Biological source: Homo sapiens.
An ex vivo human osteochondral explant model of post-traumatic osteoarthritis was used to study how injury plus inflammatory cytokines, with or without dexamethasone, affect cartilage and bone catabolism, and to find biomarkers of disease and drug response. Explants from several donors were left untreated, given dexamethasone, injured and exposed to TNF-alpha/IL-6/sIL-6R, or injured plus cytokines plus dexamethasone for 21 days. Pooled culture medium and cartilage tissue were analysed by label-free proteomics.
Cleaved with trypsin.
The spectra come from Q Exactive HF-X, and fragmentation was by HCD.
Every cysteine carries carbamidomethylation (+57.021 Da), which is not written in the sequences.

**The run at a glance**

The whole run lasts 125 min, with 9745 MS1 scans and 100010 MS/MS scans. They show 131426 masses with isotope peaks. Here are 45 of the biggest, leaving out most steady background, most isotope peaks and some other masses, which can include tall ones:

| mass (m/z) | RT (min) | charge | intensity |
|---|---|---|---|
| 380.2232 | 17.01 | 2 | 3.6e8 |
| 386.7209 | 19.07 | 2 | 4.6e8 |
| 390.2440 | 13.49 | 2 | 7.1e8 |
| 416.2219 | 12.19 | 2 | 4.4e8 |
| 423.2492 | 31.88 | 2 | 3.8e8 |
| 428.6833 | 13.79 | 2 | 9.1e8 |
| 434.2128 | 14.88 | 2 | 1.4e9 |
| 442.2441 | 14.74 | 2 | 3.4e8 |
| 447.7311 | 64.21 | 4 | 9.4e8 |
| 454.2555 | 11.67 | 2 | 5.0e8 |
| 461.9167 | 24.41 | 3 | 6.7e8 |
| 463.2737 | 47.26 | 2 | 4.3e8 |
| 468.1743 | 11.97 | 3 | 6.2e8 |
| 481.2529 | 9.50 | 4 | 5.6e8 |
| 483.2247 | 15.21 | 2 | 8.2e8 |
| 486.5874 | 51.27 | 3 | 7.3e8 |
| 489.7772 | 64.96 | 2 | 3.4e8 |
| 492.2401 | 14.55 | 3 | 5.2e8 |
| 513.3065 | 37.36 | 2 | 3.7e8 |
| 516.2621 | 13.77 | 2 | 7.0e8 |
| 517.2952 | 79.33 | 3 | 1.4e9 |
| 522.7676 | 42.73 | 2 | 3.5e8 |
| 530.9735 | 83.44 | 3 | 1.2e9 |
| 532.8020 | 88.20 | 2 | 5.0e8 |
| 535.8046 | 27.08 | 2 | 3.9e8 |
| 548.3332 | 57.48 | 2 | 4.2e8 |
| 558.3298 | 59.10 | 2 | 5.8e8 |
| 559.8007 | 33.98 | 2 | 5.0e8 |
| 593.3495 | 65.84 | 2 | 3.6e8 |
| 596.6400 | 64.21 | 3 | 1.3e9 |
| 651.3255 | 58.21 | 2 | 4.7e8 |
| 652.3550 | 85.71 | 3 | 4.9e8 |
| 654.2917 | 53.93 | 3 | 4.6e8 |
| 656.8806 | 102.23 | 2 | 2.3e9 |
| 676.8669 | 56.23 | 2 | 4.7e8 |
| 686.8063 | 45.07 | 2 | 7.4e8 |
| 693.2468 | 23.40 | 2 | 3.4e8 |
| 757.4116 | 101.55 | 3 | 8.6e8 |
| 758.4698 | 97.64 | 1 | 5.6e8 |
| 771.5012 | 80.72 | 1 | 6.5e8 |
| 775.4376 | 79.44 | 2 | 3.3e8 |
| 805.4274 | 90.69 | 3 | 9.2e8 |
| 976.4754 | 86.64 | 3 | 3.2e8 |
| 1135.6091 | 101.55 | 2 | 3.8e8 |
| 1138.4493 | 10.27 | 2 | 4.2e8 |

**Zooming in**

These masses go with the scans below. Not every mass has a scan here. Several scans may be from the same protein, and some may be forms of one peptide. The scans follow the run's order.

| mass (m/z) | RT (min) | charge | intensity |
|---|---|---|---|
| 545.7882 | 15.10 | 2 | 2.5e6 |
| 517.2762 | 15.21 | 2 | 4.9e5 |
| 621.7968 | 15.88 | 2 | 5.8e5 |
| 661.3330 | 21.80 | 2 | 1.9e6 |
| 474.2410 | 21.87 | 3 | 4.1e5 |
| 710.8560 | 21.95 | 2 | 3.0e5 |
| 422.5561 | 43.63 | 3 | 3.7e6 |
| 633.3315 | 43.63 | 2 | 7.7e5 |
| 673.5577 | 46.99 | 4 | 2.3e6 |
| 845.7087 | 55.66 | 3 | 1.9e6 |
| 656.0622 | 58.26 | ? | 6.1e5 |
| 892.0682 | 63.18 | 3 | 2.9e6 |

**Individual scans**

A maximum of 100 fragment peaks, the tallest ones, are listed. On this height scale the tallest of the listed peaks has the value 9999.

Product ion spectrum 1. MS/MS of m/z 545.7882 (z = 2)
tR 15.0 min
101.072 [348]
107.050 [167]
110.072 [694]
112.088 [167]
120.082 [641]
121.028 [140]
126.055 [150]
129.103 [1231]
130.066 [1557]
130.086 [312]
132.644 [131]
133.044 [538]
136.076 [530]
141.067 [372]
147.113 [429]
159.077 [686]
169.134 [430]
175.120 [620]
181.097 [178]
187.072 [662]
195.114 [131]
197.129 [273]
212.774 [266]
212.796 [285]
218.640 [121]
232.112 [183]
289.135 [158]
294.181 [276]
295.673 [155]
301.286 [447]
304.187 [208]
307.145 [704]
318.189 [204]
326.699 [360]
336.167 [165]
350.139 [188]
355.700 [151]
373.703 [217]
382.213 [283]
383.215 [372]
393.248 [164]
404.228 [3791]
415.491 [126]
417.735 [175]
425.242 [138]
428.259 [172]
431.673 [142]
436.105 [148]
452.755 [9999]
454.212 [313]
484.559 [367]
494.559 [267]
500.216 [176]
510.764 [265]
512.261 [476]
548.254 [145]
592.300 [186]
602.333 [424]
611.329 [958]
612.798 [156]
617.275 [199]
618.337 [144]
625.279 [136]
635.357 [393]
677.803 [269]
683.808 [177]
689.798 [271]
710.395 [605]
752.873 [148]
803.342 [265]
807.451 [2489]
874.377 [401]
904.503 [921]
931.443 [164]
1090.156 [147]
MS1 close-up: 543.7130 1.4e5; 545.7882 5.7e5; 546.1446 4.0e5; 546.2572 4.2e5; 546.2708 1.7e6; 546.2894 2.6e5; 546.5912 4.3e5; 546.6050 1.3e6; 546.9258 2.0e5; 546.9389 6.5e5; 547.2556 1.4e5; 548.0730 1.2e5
Call: GEPPVVEHAR [near certain, 99%]
Ions assigned: immonium H 110.072, immonium R-NH3 112.088, a2 159.077, int(PV-CO) 169.134, y1 175.120, b2 187.072, int(PP) 195.114, int(PV) 197.129, int(PPV) 294.181, y6²⁺ 355.700, y3 383.215, int(PPVV) 393.248, y7²⁺ 404.228, int(PVVE) 425.242, y8²⁺ 452.755, y4 512.261, y5 611.329, y6 710.395, y7 807.451, y8 904.503

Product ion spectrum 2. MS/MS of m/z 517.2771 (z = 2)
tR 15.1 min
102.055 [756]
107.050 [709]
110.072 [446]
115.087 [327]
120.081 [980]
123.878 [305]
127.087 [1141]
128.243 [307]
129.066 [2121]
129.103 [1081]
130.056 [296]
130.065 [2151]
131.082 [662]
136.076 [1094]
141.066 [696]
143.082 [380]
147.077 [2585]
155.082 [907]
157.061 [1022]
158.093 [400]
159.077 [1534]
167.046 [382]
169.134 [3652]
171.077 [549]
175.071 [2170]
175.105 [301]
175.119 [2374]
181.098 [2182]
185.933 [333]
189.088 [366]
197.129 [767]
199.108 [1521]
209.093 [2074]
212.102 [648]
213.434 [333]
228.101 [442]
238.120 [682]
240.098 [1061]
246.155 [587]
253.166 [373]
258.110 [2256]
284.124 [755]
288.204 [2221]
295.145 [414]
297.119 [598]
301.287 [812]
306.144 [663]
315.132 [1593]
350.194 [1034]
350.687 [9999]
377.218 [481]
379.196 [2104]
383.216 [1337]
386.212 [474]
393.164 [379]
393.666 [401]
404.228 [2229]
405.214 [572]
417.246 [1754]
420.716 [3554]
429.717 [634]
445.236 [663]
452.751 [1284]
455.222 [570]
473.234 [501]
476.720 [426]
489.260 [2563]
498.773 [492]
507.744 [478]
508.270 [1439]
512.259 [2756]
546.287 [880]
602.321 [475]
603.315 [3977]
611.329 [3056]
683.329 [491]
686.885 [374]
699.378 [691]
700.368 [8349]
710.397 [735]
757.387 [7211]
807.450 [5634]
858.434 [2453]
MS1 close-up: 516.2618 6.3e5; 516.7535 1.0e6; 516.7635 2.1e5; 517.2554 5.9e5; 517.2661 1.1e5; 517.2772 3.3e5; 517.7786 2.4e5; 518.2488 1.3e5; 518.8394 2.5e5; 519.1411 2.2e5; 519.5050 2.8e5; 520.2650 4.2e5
Relative to scan 1, this peptide measures about 57.02 Da lighter. Recurring here: that scan's y1, y3, y4, y5, y6, y7, y7²⁺ and y8²⁺.
Call: EPPVVEHAR [near certain, 99%]
Ions assigned: a1 102.055, immonium H 110.072, y1-NH3 158.093, y1 175.119, a2 199.108, b2-H2O 209.093, y2 246.155, b3-H2O 306.144, y3 383.216, y7²⁺ 404.228, b4-H2O 405.214, y8²⁺ 452.751, parent-H2O²⁺ 508.270, y4 512.259, y5 611.329, y6 710.397, y7 807.450

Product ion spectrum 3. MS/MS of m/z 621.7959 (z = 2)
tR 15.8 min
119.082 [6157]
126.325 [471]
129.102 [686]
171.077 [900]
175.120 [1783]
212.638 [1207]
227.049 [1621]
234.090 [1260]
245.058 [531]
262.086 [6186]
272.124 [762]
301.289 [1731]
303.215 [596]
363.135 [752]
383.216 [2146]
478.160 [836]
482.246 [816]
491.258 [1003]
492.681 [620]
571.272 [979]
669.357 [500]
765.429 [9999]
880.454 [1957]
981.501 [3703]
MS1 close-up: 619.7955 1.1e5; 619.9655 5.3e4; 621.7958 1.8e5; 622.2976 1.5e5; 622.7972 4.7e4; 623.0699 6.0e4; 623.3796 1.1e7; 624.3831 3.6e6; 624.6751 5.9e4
Call: TCTDPTTYKR [near certain, 99%]
Ions assigned: y1 175.120, a2 234.090, b2 262.086, y2 303.215, b3 363.135, y6²⁺ 383.216, b4 478.160, y8-H2O²⁺ 482.246, y8²⁺ 491.258, y9²⁺ 571.272, y6 765.429, y7 880.454, y8 981.501

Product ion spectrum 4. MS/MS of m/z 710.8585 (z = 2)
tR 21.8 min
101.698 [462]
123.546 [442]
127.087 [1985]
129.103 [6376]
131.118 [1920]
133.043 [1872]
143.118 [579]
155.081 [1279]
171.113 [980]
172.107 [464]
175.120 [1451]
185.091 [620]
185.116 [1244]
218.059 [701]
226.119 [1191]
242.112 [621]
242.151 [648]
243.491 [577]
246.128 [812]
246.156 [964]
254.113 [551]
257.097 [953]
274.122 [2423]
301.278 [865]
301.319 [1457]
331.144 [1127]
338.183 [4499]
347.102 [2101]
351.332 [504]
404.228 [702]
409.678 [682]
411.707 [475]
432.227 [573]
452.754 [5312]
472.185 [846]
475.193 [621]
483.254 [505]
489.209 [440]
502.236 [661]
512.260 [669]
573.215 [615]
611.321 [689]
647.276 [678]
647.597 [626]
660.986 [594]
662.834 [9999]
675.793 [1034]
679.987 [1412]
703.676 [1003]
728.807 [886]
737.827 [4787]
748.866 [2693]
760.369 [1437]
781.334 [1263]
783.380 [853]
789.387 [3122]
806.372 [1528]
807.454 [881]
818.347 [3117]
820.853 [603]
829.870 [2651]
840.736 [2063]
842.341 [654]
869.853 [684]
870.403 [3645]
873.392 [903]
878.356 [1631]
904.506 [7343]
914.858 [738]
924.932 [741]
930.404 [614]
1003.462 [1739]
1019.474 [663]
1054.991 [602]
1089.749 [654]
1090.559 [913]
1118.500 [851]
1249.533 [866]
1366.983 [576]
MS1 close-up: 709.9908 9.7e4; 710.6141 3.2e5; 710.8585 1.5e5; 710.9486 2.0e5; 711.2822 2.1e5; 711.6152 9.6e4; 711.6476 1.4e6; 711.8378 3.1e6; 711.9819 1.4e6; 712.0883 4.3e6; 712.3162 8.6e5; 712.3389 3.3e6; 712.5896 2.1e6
Compared with scan 1, the neutral mass is about 330.14 Da heavier. Shared peaks include that scan's y1, y4, y5, y7, y7²⁺, y8 and y8²⁺.
Call: VACGEPPVVEHAR [near certain, 99%]
Ions assigned: immonium C(cam) 133.043, a2 143.118, b2 171.113, y1 175.120, y2 246.156, b3 331.144, y7²⁺ 404.228, y8²⁺ 452.754, y4 512.260, y5 611.321, y7 807.454, y8 904.506, y10 1090.559

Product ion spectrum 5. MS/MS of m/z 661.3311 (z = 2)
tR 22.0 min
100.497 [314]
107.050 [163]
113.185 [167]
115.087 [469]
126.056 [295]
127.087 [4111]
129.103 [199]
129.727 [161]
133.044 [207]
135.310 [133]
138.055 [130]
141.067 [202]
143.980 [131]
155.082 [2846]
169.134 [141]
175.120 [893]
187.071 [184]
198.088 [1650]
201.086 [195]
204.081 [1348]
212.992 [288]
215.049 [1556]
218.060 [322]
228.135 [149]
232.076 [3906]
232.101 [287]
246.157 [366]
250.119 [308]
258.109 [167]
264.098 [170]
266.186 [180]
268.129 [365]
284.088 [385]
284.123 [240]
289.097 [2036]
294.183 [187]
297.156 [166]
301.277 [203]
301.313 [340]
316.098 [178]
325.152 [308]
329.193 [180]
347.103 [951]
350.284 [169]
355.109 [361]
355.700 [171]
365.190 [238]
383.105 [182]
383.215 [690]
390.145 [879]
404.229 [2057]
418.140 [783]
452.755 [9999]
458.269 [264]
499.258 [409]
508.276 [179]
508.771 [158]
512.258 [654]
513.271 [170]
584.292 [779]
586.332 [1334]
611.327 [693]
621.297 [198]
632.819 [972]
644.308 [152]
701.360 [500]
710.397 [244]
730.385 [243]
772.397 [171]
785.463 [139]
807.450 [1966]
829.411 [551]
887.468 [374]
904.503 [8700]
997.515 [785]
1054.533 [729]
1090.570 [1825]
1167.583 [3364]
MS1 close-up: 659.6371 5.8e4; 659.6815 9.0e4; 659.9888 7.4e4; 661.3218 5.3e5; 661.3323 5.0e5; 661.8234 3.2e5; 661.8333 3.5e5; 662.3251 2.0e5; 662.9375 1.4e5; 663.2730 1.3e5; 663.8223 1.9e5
Against scan 4, this peptide measures about 99.05 Da lighter. The peaks in common include scan 4's y2, y4, y5, y7, y7²⁺, y8, y8²⁺ and y10.
Call: ACGEPPVVEHAR [very likely, 90%]
Ions assigned: immonium C(cam) 133.044, y1 175.120, int(GE) 187.071, a2 204.081, int(CG) 218.060, b2 232.076, y2 246.157, int(GEP) 284.123, b3 289.097, int(PPV) 294.183, int(CGE) 347.103, y6²⁺ 355.700, y3 383.215, a4 390.145, y7²⁺ 404.229, b4 418.140, y8²⁺ 452.755, y9-H2O²⁺ 508.276, y4 512.258, y5 611.327, y6 710.397, y7 807.450, y8-NH3 887.468, y8 904.503, y10 1090.570

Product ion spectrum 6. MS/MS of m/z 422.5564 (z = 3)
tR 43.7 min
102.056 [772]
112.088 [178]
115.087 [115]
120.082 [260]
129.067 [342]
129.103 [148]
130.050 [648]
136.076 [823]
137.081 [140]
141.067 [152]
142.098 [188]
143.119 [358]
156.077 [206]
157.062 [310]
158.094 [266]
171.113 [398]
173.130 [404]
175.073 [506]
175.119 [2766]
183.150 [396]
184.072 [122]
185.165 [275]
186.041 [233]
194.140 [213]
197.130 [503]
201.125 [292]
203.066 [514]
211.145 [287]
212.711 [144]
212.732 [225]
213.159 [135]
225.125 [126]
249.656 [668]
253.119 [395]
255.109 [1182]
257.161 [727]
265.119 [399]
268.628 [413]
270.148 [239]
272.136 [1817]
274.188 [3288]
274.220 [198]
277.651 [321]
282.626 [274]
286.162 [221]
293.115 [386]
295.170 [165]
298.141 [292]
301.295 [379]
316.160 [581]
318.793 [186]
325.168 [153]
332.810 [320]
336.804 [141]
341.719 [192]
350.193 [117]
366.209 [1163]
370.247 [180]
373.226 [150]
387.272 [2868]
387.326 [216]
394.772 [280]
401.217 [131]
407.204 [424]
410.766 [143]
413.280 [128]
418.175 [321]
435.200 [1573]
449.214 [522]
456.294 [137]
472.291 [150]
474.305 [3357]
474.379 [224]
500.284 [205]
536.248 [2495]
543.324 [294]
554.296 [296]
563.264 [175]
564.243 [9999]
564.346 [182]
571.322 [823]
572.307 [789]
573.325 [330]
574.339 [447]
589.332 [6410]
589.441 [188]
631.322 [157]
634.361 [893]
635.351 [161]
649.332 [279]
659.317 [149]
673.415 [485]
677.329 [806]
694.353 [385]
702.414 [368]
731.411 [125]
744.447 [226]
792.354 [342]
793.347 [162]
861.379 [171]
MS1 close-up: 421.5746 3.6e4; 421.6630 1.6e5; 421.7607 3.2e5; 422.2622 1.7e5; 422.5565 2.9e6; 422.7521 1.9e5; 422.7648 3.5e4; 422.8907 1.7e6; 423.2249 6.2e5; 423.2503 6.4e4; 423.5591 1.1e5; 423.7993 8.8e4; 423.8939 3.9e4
Call: DRYEIN(deam)SLVR [near certain, 99%]
Ions assigned: immonium E 102.056, immonium R-NH3 112.088, immonium Y 136.076, immonium Y M+1 137.081, y1-NH3 158.094, int(SL-CO) 173.130, int(N(deam)S-CO) 175.073, y1 175.119, int(LV-CO) 185.165, y3²⁺ 194.140, int(SL) 201.125, int(N(deam)S) 203.066, int(LV) 213.159, b2-NH3 255.109, y2-NH3 257.161, int(YE-CO) 265.119, b2 272.136, y2 274.188, b4²⁺ 282.626, y5-H2O²⁺ 286.162, int(YE) 293.115, y5²⁺ 295.170, y3-NH3 370.247, y3 387.272, a3 407.204, b3-NH3 418.175, b3 435.200, int(RYE) 449.214, y4-H2O 456.294, y4 474.305, a4 536.248, b4 564.243, y5-H2O 571.322, y5-NH3 572.307, y5 589.332, a5 649.332, b5-H2O 659.317, b5 677.329, y6 702.414, b6 792.354, b7-H2O 861.379

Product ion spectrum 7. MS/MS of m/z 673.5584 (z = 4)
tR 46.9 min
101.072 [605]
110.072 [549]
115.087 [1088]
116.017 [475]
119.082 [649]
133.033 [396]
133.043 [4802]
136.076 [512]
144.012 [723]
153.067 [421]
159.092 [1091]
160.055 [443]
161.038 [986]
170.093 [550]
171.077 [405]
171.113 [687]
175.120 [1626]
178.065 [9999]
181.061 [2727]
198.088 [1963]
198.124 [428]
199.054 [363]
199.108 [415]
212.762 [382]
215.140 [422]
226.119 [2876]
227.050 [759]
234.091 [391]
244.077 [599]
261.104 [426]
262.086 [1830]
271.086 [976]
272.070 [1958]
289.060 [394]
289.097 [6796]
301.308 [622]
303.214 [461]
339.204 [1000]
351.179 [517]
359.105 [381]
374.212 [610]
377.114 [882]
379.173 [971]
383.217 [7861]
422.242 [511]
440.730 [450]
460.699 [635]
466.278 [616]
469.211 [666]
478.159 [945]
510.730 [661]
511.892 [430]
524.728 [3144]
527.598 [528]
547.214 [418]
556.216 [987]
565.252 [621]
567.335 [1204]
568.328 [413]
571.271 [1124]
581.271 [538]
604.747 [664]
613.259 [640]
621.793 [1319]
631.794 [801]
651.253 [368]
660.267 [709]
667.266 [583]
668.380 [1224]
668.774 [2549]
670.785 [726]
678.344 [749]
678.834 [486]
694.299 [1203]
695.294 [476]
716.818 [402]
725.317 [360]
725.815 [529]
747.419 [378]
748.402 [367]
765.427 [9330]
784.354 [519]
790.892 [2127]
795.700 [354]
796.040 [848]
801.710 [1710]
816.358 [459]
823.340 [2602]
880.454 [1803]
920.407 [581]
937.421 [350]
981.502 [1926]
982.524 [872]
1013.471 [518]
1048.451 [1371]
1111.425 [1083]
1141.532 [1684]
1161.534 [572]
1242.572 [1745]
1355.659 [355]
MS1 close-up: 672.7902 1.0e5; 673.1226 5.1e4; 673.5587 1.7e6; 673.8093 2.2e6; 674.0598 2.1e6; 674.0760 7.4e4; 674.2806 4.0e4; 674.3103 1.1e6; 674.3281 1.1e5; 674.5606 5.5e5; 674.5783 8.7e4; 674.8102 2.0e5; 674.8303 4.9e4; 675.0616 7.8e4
Relative to scan 3, this peptide measures about 1448.63 Da heavier. The peaks in common include that scan's y1, y2, y6, y6²⁺, y7, y8 and y9²⁺.
Call: CQPSGHWEEPQITCTDPTTYKR [near certain, 99%]
Ions assigned: immonium Q 101.072, immonium H 110.072, a1 133.043, immonium Y 136.076, immonium W 159.092, int(PT-CO) 171.113, y1 175.120, int(QP-CO) 198.124, int(PT) 199.108, int(IT) 215.140, int(QP) 226.119, int(TC-CO) 234.091, int(TC-H2O) 244.077, a2 261.104, int(TC) 262.086, b2-H2O 271.086, b2-NH3 272.070, b2 289.097, y2 303.214, int(PQI) 339.204, int(CTD-H2O) 359.105, y6-H2O²⁺ 374.212, int(CTD) 377.114, int(PSGH) 379.173, y6²⁺ 383.217, y7²⁺ 440.730, y3 466.278, int(TCTD) 478.159, y13³⁺ 527.598, b9-H2O²⁺ 547.214, b9²⁺ 556.216, int(PSGHW) 565.252, y9²⁺ 571.271, b10²⁺ 604.747, y10²⁺ 621.793, b11-NH3²⁺ 660.267, b6 667.266, y5 668.380, b11²⁺ 668.774, y11²⁺ 678.344, int(PSGHWE) 694.299, b12²⁺ 725.317, b12²⁺ M+1 725.815, y6-H2O 747.419, y6-NH3 748.402, y6 765.427, y13²⁺ 790.892, y20³⁺ 801.710, y7 880.454, y8 981.502, b9 1111.425, y9 1141.532, y10 1242.572, y11 1355.659

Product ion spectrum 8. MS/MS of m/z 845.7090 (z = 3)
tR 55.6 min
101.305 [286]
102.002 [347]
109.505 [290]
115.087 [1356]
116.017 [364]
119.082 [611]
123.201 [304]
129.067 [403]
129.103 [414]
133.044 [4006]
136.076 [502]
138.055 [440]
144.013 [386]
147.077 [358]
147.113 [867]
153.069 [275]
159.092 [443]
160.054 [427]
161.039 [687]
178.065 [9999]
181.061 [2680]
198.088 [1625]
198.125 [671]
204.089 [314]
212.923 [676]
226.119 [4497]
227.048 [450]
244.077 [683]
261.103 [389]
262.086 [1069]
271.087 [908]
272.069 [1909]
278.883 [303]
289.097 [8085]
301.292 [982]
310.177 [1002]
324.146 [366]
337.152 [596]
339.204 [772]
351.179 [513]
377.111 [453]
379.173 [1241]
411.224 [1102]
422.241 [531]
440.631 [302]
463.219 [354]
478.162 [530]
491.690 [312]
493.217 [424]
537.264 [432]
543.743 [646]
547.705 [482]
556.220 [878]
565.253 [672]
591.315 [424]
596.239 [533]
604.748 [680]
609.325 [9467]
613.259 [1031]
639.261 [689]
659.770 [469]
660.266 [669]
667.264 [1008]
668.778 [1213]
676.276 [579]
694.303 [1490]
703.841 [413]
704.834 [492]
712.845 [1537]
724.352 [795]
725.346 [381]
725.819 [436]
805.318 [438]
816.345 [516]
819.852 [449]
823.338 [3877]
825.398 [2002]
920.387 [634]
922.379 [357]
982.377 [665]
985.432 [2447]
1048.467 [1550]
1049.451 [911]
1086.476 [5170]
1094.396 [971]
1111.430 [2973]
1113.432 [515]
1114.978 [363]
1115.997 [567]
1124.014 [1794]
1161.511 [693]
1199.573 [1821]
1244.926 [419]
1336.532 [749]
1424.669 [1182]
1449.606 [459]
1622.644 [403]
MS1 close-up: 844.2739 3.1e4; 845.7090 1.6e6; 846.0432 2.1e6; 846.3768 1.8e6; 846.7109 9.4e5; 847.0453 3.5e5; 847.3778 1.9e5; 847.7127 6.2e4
Compared with scan 7, this peptide measures about 156.10 Da lighter. The peaks in common include that scan's b2, b6, b9, b9²⁺, b10²⁺ and b11²⁺. Shifted by that mass: that scan's y2 to 147.113 (y1 here), y3 to 310.177 (y2 here), y6 to 609.325 (y5 here), y7 to 724.352 (y6 here), y8 to 825.398 (y7 here).
Call: CQPSGHWEEPQITCTDPTTYK [near certain, 99%]
Ions assigned: y1-H2O 129.103, a1 133.044, immonium Y 136.076, y2-NH3²⁺ 147.077, y1 147.113, immonium W 159.092, int(QP-CO) 198.125, int(QP) 226.119, int(TC-H2O) 244.077, a2 261.103, int(TC) 262.086, b2-H2O 271.087, b2-NH3 272.069, b2 289.097, y2 310.177, int(HW) 324.146, int(PQI) 339.204, int(CTD) 377.111, int(PSGH) 379.173, y3 411.224, int(PTTY) 463.219, int(TCTD) 478.162, b8²⁺ 491.690, y8²⁺ 493.217, y9²⁺ 543.743, b9-NH3²⁺ 547.705, b9²⁺ 556.220, int(PSGHW) 565.253, y5-H2O 591.315, b10-NH3²⁺ 596.239, b10²⁺ 604.748, y5 609.325, b11-H2O²⁺ 659.770, b11-NH3²⁺ 660.266, b6 667.264, b11²⁺ 668.778, y12-H2O²⁺ 703.841, y12²⁺ 712.845, y6 724.352, y7 825.398, b8 982.377, y8 985.432, y9 1086.476, b9-NH3 1094.396, b9 1111.430, y19²⁺ 1124.014, y10 1199.573, b11 1336.532, y12 1424.669, b12 1449.606

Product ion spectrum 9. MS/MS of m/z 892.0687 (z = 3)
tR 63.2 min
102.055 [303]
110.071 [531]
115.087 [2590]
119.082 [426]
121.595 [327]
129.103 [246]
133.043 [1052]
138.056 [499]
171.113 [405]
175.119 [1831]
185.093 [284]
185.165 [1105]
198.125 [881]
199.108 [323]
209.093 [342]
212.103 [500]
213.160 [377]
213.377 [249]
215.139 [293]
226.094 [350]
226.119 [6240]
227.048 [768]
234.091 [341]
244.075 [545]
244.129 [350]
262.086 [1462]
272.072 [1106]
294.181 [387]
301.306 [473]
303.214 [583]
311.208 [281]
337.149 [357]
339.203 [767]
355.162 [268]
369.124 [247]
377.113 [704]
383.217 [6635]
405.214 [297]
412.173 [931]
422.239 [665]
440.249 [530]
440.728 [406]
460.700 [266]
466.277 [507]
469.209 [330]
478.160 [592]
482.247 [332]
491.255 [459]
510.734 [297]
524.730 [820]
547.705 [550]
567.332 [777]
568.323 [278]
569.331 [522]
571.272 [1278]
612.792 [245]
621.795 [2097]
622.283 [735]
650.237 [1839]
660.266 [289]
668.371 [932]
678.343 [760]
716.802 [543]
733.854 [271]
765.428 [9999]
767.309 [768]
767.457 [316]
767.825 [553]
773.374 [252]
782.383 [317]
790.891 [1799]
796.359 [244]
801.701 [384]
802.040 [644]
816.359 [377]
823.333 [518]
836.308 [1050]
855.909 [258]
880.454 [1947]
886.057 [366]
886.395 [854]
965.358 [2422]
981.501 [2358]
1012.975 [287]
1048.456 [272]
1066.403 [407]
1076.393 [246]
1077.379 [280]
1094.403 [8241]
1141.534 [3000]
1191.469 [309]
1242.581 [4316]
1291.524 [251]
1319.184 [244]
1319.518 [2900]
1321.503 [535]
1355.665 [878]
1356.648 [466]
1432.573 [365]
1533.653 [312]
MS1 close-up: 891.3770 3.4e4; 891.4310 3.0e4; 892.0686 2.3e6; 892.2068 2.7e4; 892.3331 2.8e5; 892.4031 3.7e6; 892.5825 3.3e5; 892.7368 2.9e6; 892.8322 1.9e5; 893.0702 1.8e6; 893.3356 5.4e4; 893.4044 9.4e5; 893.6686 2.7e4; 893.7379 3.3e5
Against scan 7, the neutral mass is about 17.02 Da lighter. Recurring here: that scan's y8, y9, y9²⁺, y10, y10²⁺, y11, y11²⁺ and y13²⁺. Moved by the same mass, divided by the ion's charge: scan 7's b2 to 272.072, b6 to 650.237, b9 to 1094.403, b9²⁺ to 547.705, b11²⁺ to 660.266.
Call: CQ(-nh3)PSGHWEEPQITCTDPTTYKR [likely, 75%]
Ions assigned: immonium E 102.055, immonium H 110.071, a1 133.043, int(PT-CO) 171.113, y1 175.119, int(PS) 185.093, int(PQ-CO) 198.125, int(PT) 199.108, int(Q(-nh3)P) 209.093, int(IT) 215.139, int(PQ) 226.119, int(TC-CO) 234.091, a2 244.075, int(TC) 262.086, b2 272.072, y2 303.214, int(EPQ-H2O) 337.149, int(PQI) 339.203, int(EPQ) 355.162, b3 369.124, int(CTD) 377.113, y6²⁺ 383.217, int(PQIT) 440.249, y7²⁺ 440.728, y3 466.277, int(TCTD) 478.160, y8-H2O²⁺ 482.247, y8²⁺ 491.255, b9²⁺ 547.705, y4 567.332, y9²⁺ 571.272, y10-H2O²⁺ 612.792, y10²⁺ 621.795, b6 650.237, b11²⁺ 660.266, y5 668.371, y11²⁺ 678.343, b12²⁺ 716.802, y12-NH3²⁺ 733.854, y6 765.428, y13-NH3²⁺ 782.383, y13²⁺ 790.891, y7 880.454, parent-H2O³⁺ 886.057, parent-NH3³⁺ 886.395, b8 965.358, y8 981.501, y16²⁺ 1012.975, a9 1066.403, b9-H2O 1076.393, b9-NH3 1077.379, b9 1094.403, y9 1141.534, y10 1242.581, a11 1291.524, b11 1319.518, y11 1355.665, b13 1533.653

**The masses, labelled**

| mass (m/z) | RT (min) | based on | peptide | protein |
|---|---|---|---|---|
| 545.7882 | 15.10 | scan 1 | GEPPVVEHAR | ACAN |
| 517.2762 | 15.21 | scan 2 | EPPVVEHAR | ACAN |
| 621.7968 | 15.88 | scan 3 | TCTDPTTYKR | ACAN |
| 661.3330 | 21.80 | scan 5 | ACGEPPVVEHAR | ACAN |
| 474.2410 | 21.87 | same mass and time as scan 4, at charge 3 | VACGEPPVVEHAR | ACAN |
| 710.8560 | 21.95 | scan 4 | VACGEPPVVEHAR | ACAN |
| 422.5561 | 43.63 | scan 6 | DRYEIN(deam)SLVR | ACAN |
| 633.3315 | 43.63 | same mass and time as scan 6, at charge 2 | DRYEIN(deam)SLVR | ACAN |
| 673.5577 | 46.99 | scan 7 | CQPSGHWEEPQITCTDPTTYKR | ACAN |
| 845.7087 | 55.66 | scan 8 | CQPSGHWEEPQITCTDPTTYK | ACAN |
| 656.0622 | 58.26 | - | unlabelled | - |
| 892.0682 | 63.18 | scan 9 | CQ(-nh3)PSGHWEEPQITCTDPTTYKR (uncertain) | ACAN, if the peptide is right |

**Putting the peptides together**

- Scans 1, 2, 3, 4, 5, 6, 7 and 8: 8 peptides of Aggrecan core protein (ACAN, P16112). These scans cover residues 2445-2457, 2464-2473 and 2490-2511 of its 2530 residues. Scan 9 may belong here too.